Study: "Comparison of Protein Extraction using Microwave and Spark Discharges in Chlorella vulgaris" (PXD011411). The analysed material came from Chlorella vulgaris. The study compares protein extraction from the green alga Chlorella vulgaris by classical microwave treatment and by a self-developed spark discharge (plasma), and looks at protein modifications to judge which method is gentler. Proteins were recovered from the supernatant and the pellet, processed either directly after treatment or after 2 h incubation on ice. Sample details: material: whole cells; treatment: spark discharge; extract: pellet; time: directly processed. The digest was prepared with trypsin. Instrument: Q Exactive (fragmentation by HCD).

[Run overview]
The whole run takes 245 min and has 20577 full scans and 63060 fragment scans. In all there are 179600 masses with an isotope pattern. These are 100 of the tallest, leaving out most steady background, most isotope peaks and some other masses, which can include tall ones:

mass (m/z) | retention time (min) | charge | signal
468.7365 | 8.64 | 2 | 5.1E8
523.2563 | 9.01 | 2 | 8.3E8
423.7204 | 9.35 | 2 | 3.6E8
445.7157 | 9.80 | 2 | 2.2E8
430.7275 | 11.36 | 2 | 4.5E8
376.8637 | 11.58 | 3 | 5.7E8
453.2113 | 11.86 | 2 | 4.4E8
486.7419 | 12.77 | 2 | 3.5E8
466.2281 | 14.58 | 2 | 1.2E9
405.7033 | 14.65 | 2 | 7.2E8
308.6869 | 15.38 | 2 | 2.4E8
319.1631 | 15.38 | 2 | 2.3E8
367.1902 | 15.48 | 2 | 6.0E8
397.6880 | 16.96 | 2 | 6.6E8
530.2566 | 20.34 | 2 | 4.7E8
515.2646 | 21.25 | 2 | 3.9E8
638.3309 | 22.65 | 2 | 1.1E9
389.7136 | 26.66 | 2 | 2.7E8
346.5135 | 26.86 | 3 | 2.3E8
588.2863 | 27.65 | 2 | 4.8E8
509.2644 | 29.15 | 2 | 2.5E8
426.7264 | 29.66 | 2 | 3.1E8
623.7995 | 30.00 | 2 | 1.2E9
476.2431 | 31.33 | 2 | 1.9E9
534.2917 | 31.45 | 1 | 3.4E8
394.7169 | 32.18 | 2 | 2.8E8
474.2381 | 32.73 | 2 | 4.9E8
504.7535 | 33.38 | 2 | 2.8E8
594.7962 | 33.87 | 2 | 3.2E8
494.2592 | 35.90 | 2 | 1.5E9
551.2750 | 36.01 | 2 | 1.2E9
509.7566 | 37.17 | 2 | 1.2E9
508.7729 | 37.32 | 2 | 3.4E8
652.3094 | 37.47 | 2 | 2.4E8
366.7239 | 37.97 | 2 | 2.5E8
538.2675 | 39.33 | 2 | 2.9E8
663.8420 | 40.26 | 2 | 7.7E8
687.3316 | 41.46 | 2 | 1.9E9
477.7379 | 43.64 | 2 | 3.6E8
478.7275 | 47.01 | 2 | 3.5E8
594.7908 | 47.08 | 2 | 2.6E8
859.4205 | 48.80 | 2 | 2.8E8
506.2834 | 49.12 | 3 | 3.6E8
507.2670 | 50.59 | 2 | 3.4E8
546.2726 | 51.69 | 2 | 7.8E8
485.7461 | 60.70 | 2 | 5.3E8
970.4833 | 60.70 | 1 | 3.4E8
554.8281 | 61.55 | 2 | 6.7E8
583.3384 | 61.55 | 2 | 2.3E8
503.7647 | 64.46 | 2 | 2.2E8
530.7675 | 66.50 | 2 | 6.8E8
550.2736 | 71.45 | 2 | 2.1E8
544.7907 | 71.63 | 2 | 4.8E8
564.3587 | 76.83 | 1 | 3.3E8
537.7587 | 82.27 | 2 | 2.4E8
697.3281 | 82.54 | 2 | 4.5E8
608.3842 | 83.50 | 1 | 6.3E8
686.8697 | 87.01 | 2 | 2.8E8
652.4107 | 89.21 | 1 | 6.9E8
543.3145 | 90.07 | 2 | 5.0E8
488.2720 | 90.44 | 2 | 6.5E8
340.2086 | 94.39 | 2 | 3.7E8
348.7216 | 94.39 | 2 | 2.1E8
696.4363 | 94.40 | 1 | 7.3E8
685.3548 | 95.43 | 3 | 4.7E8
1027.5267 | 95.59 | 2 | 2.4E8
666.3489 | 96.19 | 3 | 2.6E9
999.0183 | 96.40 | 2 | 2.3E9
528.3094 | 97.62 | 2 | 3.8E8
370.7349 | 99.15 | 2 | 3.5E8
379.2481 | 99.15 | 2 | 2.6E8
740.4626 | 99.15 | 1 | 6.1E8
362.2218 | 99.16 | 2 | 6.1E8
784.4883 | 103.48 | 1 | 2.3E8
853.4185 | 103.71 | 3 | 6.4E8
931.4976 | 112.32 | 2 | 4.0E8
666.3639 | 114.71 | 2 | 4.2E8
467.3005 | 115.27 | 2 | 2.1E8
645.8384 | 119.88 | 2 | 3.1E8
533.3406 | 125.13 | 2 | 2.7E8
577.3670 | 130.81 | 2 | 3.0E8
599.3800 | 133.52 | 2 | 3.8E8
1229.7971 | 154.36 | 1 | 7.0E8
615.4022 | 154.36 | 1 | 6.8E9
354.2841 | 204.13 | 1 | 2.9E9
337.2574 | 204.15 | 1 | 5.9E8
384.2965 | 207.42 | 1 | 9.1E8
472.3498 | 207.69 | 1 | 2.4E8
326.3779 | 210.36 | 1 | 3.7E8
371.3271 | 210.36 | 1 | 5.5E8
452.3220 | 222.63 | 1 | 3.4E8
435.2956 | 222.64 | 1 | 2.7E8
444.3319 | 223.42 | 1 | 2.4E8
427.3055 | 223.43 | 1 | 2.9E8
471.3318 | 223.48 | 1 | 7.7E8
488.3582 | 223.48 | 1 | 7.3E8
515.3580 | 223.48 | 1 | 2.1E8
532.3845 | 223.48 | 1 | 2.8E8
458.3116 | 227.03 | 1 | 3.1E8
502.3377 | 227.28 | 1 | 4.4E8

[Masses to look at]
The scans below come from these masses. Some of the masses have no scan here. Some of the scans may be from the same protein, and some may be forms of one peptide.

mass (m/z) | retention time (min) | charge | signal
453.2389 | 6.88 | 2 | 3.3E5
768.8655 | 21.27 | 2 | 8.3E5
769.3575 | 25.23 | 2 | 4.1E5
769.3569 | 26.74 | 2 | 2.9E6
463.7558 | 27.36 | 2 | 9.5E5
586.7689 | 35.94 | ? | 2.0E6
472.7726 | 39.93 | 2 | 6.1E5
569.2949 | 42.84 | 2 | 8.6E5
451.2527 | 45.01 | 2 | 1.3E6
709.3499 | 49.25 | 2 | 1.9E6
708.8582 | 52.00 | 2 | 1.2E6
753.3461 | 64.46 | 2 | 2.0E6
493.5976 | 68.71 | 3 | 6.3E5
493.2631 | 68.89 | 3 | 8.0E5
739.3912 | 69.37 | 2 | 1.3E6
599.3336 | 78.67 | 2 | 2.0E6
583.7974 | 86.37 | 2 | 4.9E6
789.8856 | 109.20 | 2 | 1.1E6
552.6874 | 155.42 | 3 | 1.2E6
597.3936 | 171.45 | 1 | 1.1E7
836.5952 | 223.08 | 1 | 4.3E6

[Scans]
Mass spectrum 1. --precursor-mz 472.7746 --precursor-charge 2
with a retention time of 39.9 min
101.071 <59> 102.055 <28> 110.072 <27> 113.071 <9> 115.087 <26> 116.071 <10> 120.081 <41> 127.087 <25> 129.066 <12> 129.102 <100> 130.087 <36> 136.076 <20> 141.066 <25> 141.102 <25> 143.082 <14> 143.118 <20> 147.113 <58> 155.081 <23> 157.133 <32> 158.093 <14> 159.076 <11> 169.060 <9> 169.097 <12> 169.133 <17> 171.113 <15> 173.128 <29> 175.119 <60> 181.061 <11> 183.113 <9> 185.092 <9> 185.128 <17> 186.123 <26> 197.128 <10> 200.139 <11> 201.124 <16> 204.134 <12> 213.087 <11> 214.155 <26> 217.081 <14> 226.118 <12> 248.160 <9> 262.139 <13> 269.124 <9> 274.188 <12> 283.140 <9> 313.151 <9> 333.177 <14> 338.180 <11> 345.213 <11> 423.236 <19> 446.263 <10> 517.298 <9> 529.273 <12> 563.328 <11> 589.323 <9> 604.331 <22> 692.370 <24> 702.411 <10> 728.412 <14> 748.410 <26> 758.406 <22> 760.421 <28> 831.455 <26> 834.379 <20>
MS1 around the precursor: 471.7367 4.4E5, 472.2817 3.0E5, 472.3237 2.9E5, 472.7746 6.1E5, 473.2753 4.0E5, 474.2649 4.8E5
Assignments: y1 147.113, y7 760.421, y8 831.455, b2 185.128, y1-H2O 129.102, y1-NH3 130.087, a2 157.133, imm(Q) 101.071
Proposed peptides:
1. IADTVQGLK [tentative]
2. IINTVAEGK [doubtful]
Different peptides fit this precursor.
Protein: CN hydrolase domain-containing protein (D9Q98_009863, A0A9D4TFL5), if the peptide is right

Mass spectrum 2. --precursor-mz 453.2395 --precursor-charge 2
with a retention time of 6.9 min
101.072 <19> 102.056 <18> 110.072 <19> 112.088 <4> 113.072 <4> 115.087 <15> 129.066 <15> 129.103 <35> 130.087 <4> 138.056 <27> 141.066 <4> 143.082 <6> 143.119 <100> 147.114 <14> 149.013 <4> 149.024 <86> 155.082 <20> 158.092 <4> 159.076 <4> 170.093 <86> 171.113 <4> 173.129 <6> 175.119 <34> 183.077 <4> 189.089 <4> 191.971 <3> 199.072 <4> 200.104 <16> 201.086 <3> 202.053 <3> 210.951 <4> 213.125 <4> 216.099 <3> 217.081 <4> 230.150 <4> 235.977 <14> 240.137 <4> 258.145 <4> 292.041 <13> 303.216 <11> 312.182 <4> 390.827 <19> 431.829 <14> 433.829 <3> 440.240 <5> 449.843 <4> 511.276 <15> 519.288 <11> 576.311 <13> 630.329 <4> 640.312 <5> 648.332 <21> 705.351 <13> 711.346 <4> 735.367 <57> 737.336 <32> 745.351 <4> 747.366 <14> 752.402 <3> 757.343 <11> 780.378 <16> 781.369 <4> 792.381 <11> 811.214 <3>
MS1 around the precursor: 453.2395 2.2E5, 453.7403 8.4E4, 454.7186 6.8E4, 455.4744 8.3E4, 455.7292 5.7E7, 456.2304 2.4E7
Assignments: y1 147.114, y2 303.216, y4 519.288, y5 648.332, b2 258.145, y1-H2O 129.103, y1-NH3 130.087, y5-H2O 630.329, b2-H2O 240.137, a2 230.150, imm(E) 102.056, imm(R-NH3) 112.088
Proposed peptides:
1. KEESERK [leaning]
Protein: Eukaryotic translation initiation factor 5B (D9Q98_001325, A0A9D4Z3H6), if the peptide is right

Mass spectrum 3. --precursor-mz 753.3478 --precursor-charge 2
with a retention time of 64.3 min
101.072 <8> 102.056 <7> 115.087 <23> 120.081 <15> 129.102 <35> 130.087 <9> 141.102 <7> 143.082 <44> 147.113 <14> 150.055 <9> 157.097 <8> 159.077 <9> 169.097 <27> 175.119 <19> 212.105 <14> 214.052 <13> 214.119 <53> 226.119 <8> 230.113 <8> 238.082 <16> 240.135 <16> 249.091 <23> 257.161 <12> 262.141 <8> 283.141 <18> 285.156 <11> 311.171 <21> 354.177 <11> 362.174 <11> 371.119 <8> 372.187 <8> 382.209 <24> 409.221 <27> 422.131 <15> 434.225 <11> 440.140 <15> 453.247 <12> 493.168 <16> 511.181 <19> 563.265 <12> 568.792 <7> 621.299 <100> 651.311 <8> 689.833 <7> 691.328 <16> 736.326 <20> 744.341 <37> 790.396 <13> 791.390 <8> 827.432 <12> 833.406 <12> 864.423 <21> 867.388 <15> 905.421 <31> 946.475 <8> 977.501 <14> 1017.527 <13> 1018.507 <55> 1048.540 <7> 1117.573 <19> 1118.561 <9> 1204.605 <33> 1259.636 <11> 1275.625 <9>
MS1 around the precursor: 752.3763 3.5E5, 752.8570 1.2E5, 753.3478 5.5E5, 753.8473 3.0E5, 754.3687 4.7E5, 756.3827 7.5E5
Assignments: nothing assigned
Proposed peptides: unknown

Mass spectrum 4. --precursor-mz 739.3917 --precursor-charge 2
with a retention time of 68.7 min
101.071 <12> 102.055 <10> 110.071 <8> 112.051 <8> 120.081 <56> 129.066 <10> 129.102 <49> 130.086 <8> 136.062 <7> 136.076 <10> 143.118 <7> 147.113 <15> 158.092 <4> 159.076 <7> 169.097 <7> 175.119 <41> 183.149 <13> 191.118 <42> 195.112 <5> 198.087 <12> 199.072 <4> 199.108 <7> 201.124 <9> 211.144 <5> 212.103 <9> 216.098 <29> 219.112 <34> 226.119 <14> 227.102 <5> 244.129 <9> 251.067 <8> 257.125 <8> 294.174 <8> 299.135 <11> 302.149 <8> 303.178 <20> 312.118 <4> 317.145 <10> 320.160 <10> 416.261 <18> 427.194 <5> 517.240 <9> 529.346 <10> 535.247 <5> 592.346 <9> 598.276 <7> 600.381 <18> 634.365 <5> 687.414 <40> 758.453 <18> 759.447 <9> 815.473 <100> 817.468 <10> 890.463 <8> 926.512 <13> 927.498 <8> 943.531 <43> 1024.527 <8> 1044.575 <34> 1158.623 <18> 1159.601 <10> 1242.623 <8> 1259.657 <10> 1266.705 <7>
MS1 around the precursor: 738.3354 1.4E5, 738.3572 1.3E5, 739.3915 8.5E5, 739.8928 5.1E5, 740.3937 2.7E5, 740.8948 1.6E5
Assignments: y1 175.119, y2 303.178, y3 416.261, y4 529.346, y5 600.381, y6 687.414, y7 758.453, y8 815.473, y9 943.531, y10 1044.575, y11 1158.623, y12 1259.657, b2 219.112, b3 320.160, b5 535.247, y1-NH3 158.092, y9-NH3 926.512, b3-H2O 302.149, b5-H2O 517.240, a2 191.118, internal GA 129.066, internal AS 159.076, internal TN-H2O 198.087, internal TN 216.098, internal QGA 257.125, internal TNT-H2O 299.135, internal TNT 317.145, imm(Q) 101.071, imm(F) 120.081
Proposed peptides:
1. AFTNTQGASALLQR [confident]
Protein: LysM domain-containing protein (D9Q98_000016, A0A9D4TXG7)

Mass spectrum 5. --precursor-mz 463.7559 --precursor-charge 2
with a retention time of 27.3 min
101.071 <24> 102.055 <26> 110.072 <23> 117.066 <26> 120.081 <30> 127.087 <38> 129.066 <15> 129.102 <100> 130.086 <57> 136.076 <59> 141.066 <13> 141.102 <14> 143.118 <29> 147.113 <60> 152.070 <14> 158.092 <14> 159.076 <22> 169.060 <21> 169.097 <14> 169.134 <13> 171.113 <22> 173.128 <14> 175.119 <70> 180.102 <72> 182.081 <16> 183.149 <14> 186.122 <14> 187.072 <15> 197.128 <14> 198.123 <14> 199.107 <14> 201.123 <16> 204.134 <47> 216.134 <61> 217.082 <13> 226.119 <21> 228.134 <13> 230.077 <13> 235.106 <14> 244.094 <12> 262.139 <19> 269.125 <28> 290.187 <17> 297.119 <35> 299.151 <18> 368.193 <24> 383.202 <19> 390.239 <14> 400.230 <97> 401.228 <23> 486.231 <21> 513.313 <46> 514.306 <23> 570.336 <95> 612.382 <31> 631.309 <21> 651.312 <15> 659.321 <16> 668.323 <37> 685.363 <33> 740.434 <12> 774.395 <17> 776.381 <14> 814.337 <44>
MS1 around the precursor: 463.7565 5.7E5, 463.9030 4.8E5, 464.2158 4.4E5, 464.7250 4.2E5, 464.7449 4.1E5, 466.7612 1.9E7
Assignments: y1 175.119, y3 400.230, y4 513.313, y5 612.382, y7 740.434, b2 187.072, b3 244.094, y1-NH3 158.092, y3-NH3 383.202, b2-H2O 169.060, b4-H2O 297.119, a1 102.055, a2 159.076, internal GAV 228.134, imm(Q) 101.071
Proposed peptides:
1. EGGAVIPQR [confident]
Protein: S-adenosylmethionine synthase (D9Q98_000328, A0A9D4TY27)

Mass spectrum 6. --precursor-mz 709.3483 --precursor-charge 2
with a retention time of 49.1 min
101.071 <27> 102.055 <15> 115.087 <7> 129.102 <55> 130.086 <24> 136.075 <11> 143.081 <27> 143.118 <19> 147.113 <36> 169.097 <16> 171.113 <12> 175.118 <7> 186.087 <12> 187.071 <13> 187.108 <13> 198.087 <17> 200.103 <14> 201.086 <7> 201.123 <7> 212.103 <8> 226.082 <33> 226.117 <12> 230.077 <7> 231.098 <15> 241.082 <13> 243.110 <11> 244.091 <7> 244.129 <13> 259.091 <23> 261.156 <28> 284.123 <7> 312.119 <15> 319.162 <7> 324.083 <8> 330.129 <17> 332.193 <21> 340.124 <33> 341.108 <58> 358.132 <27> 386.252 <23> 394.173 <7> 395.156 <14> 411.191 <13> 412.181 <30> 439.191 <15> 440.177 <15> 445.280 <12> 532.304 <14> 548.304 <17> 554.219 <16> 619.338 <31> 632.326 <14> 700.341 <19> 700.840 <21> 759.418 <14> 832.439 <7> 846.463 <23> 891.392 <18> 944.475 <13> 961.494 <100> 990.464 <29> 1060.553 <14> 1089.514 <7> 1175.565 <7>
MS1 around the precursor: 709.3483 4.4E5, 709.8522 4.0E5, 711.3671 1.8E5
Assignments: y1 147.113, y2 261.156, y3 332.193, y4 445.280, y5 532.304, y6 619.338, y9 846.463, y10 961.494, y11 1060.553, b2 243.110, b3 358.132, y1-H2O 129.102, y1-NH3 130.086, y2-NH3 244.129, y10-NH3 944.475, b2-NH3 226.082, b3-H2O 340.124, b3-NH3 341.108, b4-H2O 439.191, b4-NH3 440.177, b5-H2O 554.219, a1 101.071, precursor-H2O^2 700.341, precursor-NH3^2 700.840, internal AV-CO 143.118, internal VS-H2O 169.097, internal AV 171.113, internal AN 186.087, internal VS 187.108, internal SL 201.123, internal ND 230.077, internal N(deam)GA 244.091, internal DVN(deam) 330.129
Proposed peptides:
1. QNDVN(deam)GAVSSLANK [confident]
Protein: LysM domain-containing protein (D9Q98_000016, A0A9D4TXG7)

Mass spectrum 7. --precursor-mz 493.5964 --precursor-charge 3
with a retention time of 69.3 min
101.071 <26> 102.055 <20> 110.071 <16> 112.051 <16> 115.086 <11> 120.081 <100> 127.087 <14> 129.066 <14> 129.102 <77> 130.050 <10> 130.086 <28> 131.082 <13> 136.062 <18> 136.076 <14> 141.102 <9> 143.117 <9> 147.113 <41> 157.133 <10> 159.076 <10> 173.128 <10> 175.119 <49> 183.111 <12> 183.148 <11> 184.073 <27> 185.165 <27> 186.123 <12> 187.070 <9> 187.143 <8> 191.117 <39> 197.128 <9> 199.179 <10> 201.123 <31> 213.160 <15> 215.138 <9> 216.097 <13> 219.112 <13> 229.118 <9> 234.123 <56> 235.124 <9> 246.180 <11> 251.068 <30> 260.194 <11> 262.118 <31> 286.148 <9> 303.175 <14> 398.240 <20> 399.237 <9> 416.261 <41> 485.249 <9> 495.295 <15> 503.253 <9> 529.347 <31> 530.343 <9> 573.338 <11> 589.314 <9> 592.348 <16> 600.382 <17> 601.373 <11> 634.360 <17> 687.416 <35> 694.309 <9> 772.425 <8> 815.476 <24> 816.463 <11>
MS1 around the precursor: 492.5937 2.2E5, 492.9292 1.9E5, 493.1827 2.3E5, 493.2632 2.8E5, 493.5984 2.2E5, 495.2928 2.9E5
Assignments: y1 175.119, y2 303.175, y3 416.261, y4 529.347, y5 600.382, y6 687.416, y8 815.476, b2 219.112, y2-NH3 286.148, y3-NH3 399.237, a2 191.117, internal GAS 216.097, imm(Q) 101.071, imm(F) 120.081
Proposed peptides:
1. AFTNTQGASALLQR picked at isotope +1 [confident]
Protein: LysM domain-containing protein (D9Q98_000016, A0A9D4TXG7)

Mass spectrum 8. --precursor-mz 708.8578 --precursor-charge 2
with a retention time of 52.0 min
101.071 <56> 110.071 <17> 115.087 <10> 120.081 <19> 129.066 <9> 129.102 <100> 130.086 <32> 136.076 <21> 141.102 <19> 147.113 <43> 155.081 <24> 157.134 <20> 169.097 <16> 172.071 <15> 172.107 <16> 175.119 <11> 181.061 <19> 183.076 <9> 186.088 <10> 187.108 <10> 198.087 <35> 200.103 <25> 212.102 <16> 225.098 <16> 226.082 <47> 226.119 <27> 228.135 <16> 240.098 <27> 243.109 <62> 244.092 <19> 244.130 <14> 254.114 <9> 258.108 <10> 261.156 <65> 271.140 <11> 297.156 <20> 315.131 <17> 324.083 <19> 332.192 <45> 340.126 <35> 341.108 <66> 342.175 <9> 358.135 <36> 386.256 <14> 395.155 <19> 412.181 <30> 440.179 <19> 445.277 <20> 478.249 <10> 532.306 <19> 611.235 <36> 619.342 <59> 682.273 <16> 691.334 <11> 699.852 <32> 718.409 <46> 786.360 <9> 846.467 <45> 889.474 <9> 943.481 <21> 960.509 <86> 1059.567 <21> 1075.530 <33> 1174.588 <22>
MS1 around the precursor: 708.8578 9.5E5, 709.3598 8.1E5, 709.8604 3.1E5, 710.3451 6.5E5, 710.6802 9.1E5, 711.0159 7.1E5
Relative to scan 6, the neutral mass is about 0.98 Da lighter. The peaks in common include scan 6's b3, y1, y2, y3, y4, y5, y6 and y9. Shifted by that mass: scan 6's y10 to 960.509.
Assignments: y1 147.113, y2 261.156, y3 332.192, y4 445.277, y5 532.306, y6 619.342, y7 718.409, y9 846.467, y10 960.509, b2 243.109, b3 358.135, y1-H2O 129.102, y1-NH3 130.086, y2-NH3 244.130, y10-NH3 943.481, b2-H2O 225.098, b2-NH3 226.082, b3-H2O 340.126, b3-NH3 341.108, b4-NH3 440.179, b6-NH3 611.235, b7-NH3 682.273, a1 101.071, precursor-H2O^2 699.852, internal GA 129.066, internal VS-H2O 169.097, internal NG 172.071, internal AN 186.088, internal VS 187.108, internal GAV 228.135, internal VNG 271.140, internal VNGA 342.175
Proposed peptides:
1. QNDVNGAVSSLANK [confident]
Protein: LysM domain-containing protein (D9Q98_000016, A0A9D4TXG7)

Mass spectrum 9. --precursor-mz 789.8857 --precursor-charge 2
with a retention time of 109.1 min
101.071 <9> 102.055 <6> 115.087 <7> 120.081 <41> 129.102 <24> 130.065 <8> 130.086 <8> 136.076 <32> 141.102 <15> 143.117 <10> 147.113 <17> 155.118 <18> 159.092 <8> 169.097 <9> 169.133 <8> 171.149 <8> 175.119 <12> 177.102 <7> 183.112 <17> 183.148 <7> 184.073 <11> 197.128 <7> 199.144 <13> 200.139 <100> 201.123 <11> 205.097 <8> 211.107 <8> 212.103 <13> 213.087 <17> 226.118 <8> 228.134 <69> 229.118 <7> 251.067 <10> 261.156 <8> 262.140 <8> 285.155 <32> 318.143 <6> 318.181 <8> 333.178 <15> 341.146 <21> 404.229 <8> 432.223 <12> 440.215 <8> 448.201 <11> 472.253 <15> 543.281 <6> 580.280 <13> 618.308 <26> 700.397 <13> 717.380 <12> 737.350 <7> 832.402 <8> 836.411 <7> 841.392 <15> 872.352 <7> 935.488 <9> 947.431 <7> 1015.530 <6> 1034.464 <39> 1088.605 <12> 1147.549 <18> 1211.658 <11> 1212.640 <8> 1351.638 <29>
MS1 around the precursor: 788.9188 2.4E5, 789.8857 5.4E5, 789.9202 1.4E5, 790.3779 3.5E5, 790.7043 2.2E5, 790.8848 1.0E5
Assignments: y1 147.113, y2 262.140, y3 333.178, y4 448.201, y6 618.308, y7 717.380, y8 832.402, y9 947.431, y10 1034.464, y11 1147.549, y13 1351.638, b2 228.134, b3 285.155, b4 432.223, y1-H2O 129.102, y1-NH3 130.086, y5-H2O 543.281, b2-NH3 211.107, a2 200.139, a4 404.229, internal GF-CO 177.102, internal IS-H2O 183.112, internal IS 201.123, internal GF 205.097, internal LD 229.118, internal IGF 318.181, imm(F) 120.081
Proposed peptides:
1. NIGFISDDVGLDADK [confident]
Protein: S-adenosylmethionine synthase (D9Q98_000328, A0A9D4TY27)

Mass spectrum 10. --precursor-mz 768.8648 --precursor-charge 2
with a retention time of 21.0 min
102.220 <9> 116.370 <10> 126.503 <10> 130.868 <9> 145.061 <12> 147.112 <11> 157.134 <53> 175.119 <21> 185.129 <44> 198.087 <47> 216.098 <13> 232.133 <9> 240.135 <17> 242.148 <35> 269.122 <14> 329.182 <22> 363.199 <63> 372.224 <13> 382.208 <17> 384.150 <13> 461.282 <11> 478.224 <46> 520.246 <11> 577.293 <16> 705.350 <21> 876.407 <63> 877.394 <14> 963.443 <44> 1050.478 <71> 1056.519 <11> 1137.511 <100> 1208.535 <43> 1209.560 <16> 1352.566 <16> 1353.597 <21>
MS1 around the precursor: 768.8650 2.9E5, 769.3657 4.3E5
Assignments: y1 175.119, y3 363.199, y4 478.224, y5 577.293, y7 705.350, y9 876.407, y10 963.443, y11 1050.478, y12 1137.511, y13 1208.535, b2 185.129, b3 242.148, b4 329.182, b5-H2O 382.208, a2 157.134, internal GS 145.061, internal AGS-H2O 198.087, internal AGS 216.098
Proposed peptides:
1. LAGSASSSGNGAVDTSR [confident]
Protein: Uncharacterized protein (D9Q98_007009, A0A9D4YUI9)

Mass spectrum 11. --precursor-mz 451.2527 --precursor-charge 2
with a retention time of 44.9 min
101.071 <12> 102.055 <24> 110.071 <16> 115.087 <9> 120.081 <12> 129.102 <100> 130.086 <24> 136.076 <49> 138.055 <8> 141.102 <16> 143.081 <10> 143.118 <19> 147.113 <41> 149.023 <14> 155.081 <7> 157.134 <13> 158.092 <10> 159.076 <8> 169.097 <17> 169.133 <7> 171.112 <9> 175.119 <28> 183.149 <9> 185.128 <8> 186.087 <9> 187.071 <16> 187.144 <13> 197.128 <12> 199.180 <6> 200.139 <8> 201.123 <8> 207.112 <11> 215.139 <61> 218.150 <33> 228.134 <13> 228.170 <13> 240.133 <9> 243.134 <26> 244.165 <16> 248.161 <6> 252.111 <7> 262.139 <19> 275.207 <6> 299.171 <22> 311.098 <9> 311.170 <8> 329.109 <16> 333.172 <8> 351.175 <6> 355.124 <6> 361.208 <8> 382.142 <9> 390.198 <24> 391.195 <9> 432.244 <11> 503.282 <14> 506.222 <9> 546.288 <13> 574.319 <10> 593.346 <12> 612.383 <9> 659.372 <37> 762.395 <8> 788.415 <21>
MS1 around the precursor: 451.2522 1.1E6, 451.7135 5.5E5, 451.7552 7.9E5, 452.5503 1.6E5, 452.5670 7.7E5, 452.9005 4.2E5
Assignments: y1 147.113, y2 262.139, y3 361.208, y4 432.244, y5 546.288, y6 659.372, y7 788.415, b2 243.134, y1-H2O 129.102, y1-NH3 130.086, a2 215.139, internal LNA 299.171, imm(E) 102.055
Proposed peptides:
1. LELNAVDK [confident]
Protein: Clathrin/coatomer adaptor adaptin-like N-terminal domain-containing protein (D9Q98_002642, A0A9D4TTX3)

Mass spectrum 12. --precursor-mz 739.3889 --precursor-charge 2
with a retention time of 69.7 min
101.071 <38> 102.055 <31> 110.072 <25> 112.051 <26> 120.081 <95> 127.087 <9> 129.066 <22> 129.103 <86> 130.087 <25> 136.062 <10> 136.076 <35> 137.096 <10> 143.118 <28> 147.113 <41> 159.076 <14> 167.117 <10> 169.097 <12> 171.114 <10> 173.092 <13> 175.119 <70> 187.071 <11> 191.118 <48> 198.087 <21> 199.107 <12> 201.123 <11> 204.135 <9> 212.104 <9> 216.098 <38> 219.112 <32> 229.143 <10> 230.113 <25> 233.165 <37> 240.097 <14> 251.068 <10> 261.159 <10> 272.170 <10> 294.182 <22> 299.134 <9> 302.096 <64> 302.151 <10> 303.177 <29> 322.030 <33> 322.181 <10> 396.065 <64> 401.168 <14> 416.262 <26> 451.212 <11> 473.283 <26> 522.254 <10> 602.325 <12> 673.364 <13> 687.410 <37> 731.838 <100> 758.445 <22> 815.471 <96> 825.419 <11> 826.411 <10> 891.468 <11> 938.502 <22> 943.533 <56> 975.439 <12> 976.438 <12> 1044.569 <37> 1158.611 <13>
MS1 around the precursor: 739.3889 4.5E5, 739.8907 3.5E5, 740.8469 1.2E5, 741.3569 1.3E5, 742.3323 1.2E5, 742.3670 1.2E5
The same precursor as scan 4. Shared peaks include scan 4's y2, y3, y6, y7, y8, y9, y10 and y11.
Assignments: y1 175.119, y2 303.177, y3 416.262, y6 687.410, y7 758.445, y8 815.471, y9 943.533, y10 1044.569, y11 1158.611, b2 219.112, b3-H2O 302.151, a2 191.118, internal GAS-H2O 198.087, internal ASA-H2O 212.104, internal GAS 216.098, internal ASA 230.113, imm(Q) 101.071, imm(F) 120.081
Proposed peptides:
1. AFTNTQGASALLQR [confident]
Protein: LysM domain-containing protein (D9Q98_000016, A0A9D4TXG7)

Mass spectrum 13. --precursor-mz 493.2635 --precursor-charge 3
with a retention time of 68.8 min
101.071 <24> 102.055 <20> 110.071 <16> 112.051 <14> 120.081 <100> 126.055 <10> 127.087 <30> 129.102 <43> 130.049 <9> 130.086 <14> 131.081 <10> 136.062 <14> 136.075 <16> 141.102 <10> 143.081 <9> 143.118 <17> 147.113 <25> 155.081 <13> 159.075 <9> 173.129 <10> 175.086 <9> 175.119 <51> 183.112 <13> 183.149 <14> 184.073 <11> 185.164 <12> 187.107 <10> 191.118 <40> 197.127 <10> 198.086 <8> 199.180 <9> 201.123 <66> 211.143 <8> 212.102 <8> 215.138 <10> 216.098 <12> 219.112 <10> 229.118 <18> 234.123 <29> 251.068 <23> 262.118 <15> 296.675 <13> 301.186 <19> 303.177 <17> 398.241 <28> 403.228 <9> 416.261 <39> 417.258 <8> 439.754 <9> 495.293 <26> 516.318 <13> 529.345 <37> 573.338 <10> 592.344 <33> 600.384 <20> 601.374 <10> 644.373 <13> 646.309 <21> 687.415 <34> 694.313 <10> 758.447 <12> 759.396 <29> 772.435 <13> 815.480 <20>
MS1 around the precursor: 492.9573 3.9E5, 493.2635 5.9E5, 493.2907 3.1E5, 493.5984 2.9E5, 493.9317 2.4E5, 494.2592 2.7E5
The same neutral mass as scan 4, in a different charge state and at about the same time. Shared peaks include scan 4's y1, y2, y3, y4, y5, y6, y7 and y8.
Assignments: y1 175.119, y2 303.177, y3 416.261, y4 529.345, y5 600.384, y6 687.415, y7 758.447, y8 815.480, b2 219.112, a2 191.118, internal GAS-H2O 198.086, internal GAS 216.098, imm(Q) 101.071, imm(F) 120.081
Proposed peptides:
1. AFTNTQGASALLQR [confident]
Protein: LysM domain-containing protein (D9Q98_000016, A0A9D4TXG7)

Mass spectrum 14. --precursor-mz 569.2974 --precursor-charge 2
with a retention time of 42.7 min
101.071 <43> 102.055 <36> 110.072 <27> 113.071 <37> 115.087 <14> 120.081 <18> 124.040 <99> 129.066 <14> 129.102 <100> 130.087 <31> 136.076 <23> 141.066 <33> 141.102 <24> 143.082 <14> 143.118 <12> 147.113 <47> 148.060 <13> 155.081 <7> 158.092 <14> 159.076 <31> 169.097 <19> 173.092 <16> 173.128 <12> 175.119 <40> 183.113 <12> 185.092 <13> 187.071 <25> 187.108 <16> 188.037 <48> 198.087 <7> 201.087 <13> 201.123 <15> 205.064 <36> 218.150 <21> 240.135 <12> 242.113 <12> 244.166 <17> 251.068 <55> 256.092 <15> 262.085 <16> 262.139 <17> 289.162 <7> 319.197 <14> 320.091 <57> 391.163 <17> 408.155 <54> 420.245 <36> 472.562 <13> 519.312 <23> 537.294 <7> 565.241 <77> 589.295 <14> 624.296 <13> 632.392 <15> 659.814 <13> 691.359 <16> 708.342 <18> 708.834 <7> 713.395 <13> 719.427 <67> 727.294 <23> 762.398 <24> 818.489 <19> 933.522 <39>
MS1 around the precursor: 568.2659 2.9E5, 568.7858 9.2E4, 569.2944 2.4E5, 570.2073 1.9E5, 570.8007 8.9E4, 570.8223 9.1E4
Assignments: y1 147.113, y2 218.150, y3 319.197, y4 420.245, y5 519.312, y6 632.392, y7 719.427, y8 818.489, y9 933.522, b2 205.064, b3 320.091, y1-H2O 129.102, y1-NH3 130.087, y2-NH3 201.123, b2-CH4SO 141.066, b3-CH4SO 256.092, precursor-CH4SO^2 537.294
Proposed peptides:
1. GM(ox)DVSIVTTAK [fairly confident]
Protein: Large ribosomal subunit protein uL5c (rpl5, P56362)

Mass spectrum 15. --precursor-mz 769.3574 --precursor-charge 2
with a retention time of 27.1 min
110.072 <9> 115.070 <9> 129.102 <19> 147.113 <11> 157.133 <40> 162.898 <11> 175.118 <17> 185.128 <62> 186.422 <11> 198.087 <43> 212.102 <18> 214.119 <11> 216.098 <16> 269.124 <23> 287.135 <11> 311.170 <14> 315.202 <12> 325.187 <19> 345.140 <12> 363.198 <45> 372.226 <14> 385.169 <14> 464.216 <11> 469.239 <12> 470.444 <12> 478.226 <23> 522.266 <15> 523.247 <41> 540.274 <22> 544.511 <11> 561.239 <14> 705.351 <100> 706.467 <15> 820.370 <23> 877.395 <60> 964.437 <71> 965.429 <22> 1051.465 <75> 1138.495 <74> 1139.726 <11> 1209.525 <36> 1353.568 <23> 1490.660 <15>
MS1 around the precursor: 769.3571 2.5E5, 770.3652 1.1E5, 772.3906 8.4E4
Relative to scan 10, the neutral mass is about 0.99 Da heavier. Shared peaks include scan 10's b2, y1, y3, y4 and y7. Shifted by that mass: that scan's y9 to 877.395, y10 to 964.437, y11 to 1051.465, y12 to 1138.495, y13 to 1209.525.
Assignments: y1 175.118, y3 363.198, y4 478.226, y7 705.351, y8 820.370, y9 877.395, y10 964.437, y11 1051.465, y12 1138.495, y13 1209.525, y15 1353.568, b2 185.128, y12-NH3^2 561.239, b4-H2O 311.170, b6-H2O 469.239, a2 157.133, internal AGS-H2O 198.087, internal AGS 216.098, internal AGSA 287.135
Proposed peptides:
1. LAGSASSSGN(deam)GAVDTSR [confident]
Protein: Uncharacterized protein (D9Q98_007009, A0A9D4YUI9)

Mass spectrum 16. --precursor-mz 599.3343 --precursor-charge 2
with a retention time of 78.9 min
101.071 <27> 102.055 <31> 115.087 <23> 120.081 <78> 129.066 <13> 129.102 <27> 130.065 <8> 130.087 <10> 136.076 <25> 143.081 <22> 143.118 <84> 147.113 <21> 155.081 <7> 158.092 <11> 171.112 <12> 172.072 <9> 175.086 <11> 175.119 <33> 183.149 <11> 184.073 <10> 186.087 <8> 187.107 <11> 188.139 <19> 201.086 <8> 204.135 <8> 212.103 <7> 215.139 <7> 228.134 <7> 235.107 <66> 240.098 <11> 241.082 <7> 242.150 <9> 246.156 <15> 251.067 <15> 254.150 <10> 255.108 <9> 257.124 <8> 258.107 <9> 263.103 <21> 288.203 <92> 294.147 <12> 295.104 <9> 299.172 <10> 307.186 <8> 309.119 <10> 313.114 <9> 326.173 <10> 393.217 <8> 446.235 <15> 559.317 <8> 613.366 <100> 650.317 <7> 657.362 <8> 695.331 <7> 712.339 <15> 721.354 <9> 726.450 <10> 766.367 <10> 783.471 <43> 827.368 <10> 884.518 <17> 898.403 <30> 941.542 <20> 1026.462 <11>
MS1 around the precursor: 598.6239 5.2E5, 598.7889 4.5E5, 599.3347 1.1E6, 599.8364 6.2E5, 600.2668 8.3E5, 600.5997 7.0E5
Assignments: y1 175.119, y2 288.203, y5 613.366, y6 726.450, y7 783.471, y8 884.518, y9 941.542, b2 143.081, b3 257.124, y1-NH3 158.092, b3-NH3 240.098, a2 115.087, internal PID 326.173
Proposed peptides:
1. AANGTGLPIDLR [confident]
Protein: Uncharacterized protein (D9Q98_005675, A0A9D4TMB2)

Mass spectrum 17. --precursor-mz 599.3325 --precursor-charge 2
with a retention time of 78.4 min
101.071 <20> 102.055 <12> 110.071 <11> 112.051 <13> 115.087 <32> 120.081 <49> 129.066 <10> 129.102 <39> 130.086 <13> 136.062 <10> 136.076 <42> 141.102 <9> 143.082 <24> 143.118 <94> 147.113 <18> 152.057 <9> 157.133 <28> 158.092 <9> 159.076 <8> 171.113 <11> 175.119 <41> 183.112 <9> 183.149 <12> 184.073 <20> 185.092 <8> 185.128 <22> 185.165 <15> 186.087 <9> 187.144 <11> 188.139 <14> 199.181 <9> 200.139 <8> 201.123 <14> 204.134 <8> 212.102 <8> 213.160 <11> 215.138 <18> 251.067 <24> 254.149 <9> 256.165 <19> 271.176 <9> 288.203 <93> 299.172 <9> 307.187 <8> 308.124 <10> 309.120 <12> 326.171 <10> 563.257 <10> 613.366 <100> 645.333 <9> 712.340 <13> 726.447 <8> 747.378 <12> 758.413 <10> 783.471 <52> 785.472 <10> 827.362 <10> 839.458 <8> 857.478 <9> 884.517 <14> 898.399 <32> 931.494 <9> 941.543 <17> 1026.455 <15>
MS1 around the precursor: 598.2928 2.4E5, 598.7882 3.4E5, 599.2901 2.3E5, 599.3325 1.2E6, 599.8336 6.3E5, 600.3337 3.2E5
Same precursor as scan 16. Shared peaks include that scan's b2, y1, y2, y5, y6, y7, y8 and y9.
Assignments: y1 175.119, y2 288.203, y5 613.366, y6 726.447, y7 783.471, y8 884.517, y9 941.543, b2 143.082, y1-NH3 158.092, y2-NH3 271.176, a2 115.087, internal PID 326.171
Proposed peptides:
1. AANGTGLPIDLR [confident]
Protein: Uncharacterized protein (D9Q98_005675, A0A9D4TMB2)

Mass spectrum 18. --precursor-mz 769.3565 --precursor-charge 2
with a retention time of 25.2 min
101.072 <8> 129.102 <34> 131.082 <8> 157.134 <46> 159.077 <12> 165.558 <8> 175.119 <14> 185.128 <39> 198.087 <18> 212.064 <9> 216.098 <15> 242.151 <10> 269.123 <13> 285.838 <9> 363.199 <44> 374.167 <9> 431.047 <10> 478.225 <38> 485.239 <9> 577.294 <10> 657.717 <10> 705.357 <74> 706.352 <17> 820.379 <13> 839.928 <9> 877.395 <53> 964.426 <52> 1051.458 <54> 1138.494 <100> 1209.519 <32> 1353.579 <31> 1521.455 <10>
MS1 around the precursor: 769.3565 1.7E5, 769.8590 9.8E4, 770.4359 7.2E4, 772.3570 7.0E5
The same precursor as scan 15, but 2 min earlier. The peaks in common include that scan's y7, y8, y9, y10, y11, y12, y13 and y15.
Assignments: y1 175.119, y3 363.199, y4 478.225, y5 577.294, y7 705.357, y8 820.379, y9 877.395, y10 964.426, y11 1051.458, y12 1138.494, y13 1209.519, y15 1353.579, b2 185.128, b3 242.151, a2 157.134, internal SA-CO 131.082, internal SA 159.077, internal AGS-H2O 198.087, internal AGS 216.098
Proposed peptides:
1. LAGSASSSGN(deam)GAVDTSR [confident]
Protein: Uncharacterized protein (D9Q98_007009, A0A9D4YUI9)

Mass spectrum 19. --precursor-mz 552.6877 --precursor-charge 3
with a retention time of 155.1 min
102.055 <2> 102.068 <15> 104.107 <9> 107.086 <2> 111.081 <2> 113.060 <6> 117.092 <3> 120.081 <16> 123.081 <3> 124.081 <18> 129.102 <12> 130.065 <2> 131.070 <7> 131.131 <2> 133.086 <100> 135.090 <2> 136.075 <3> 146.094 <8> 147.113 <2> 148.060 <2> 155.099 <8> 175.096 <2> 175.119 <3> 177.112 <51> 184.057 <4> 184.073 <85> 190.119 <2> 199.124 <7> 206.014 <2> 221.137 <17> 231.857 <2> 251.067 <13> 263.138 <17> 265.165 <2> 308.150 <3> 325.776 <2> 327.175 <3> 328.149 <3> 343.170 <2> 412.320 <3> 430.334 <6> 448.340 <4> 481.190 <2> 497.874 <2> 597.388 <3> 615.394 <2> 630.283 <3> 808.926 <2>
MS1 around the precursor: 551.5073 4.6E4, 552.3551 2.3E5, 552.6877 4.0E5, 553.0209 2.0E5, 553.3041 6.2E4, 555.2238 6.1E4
Assignments: nothing assigned
Proposed peptides: unidentified

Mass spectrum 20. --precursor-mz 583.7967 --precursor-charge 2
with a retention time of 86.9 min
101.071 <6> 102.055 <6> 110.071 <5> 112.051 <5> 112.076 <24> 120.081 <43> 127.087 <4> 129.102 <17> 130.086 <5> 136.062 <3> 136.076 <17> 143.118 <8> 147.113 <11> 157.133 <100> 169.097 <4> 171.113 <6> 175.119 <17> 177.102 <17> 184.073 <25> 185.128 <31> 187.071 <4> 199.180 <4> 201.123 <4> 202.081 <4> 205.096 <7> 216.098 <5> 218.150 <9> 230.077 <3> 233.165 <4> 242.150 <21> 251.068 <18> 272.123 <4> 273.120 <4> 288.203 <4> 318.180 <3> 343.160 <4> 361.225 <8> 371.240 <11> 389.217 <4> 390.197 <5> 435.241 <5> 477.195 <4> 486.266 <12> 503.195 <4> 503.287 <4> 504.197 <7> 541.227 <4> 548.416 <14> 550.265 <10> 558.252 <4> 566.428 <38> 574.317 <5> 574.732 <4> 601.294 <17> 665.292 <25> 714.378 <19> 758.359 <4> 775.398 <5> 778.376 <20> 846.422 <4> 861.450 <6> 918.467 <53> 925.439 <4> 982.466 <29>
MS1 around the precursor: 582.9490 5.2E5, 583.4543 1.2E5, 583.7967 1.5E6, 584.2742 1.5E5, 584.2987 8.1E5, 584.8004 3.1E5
Assignments: y1 175.119, y2 288.203, y3 435.241, y4 550.265, y5 665.292, y6 778.376, y7 925.439, y8 982.466, b2 185.128, b3 242.150, b4 389.217, y3-CH4SO 371.240, y4-CH4SO 486.266, y5-CH4SO 601.294, y6-CH4SO 714.378, y7-CH4SO 861.450, y8-CH4SO 918.467, a2 157.133, a4 361.225, internal IG-CO 143.118, internal IG 171.113, internal GF-CO 177.102, internal GF 205.096, internal IGF 318.180, imm(F) 120.081
Proposed peptides:
1. AIGFIDDM(ox)IR [confident]
Protein: Uncharacterized protein (D9Q98_005675, A0A9D4TMB2)

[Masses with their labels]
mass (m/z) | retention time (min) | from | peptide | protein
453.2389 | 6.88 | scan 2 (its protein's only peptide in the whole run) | KEESERK (uncertain) | Eukaryotic translation initiation factor 5B (A0A9D4Z3H6), if the peptide is right (rests on one peptide)
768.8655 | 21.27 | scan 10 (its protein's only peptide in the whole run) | LAGSASSSGNGAVDTSR | Uncharacterized protein (A0A9D4YUI9) (rests on one peptide)
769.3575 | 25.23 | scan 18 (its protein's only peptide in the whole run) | LAGSASSSGN(deam)GAVDTSR | Uncharacterized protein (A0A9D4YUI9) (rests on one peptide)
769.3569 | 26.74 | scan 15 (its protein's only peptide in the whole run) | LAGSASSSGN(deam)GAVDTSR | Uncharacterized protein (A0A9D4YUI9) (rests on one peptide)
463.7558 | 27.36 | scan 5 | EGGAVIPQR | S-adenosylmethionine synthase (A0A9D4TY27)
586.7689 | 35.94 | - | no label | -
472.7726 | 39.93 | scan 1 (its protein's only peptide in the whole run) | IADTVQGLK (only a guess) | CN hydrolase domain-containing protein (A0A9D4TFL5), if the peptide is right (rests on one peptide)
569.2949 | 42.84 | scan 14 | GM(ox)DVSIVTTAK | rpl5
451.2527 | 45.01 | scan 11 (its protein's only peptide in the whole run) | LELNAVDK | Clathrin/coatomer adaptor adaptin-like N-terminal domain-containing protein (A0A9D4TTX3) (rests on one peptide)
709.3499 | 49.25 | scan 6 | QNDVN(deam)GAVSSLANK | LysM domain-containing protein (A0A9D4TXG7)
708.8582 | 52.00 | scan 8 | QNDVNGAVSSLANK | LysM domain-containing protein (A0A9D4TXG7)
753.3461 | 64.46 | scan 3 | no label | -
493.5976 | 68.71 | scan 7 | AFTNTQGASALLQR picked at isotope +1 | LysM domain-containing protein (A0A9D4TXG7)
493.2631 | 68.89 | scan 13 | AFTNTQGASALLQR | LysM domain-containing protein (A0A9D4TXG7)
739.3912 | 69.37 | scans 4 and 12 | AFTNTQGASALLQR | LysM domain-containing protein (A0A9D4TXG7)
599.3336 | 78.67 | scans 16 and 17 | AANGTGLPIDLR | Uncharacterized protein (A0A9D4TMB2)
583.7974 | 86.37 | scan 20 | AIGFIDDM(ox)IR | Uncharacterized protein (A0A9D4TMB2)
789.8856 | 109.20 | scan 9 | NIGFISDDVGLDADK | S-adenosylmethionine synthase (A0A9D4TY27)
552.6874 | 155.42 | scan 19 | no label | -
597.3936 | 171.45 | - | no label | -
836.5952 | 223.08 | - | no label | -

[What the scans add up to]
- Scans 4, 6, 7, 8, 12 and 13: 2 peptides of LysM domain-containing protein (D9Q98_000016, A0A9D4TXG7). These scans cover residues 134-147 and 414-427 of its 1102 residues.
- Scans 5 and 9: 2 peptides of S-adenosylmethionine synthase (D9Q98_000328, A0A9D4TY27). These scans cover residues 161-175 and 265-273 of its 1308 residues.
- Scans 16, 17 and 20: 2 peptides of Uncharacterized protein (D9Q98_005675, A0A9D4TMB2). These scans cover residues 62-73 and 299-308 of its 367 residues.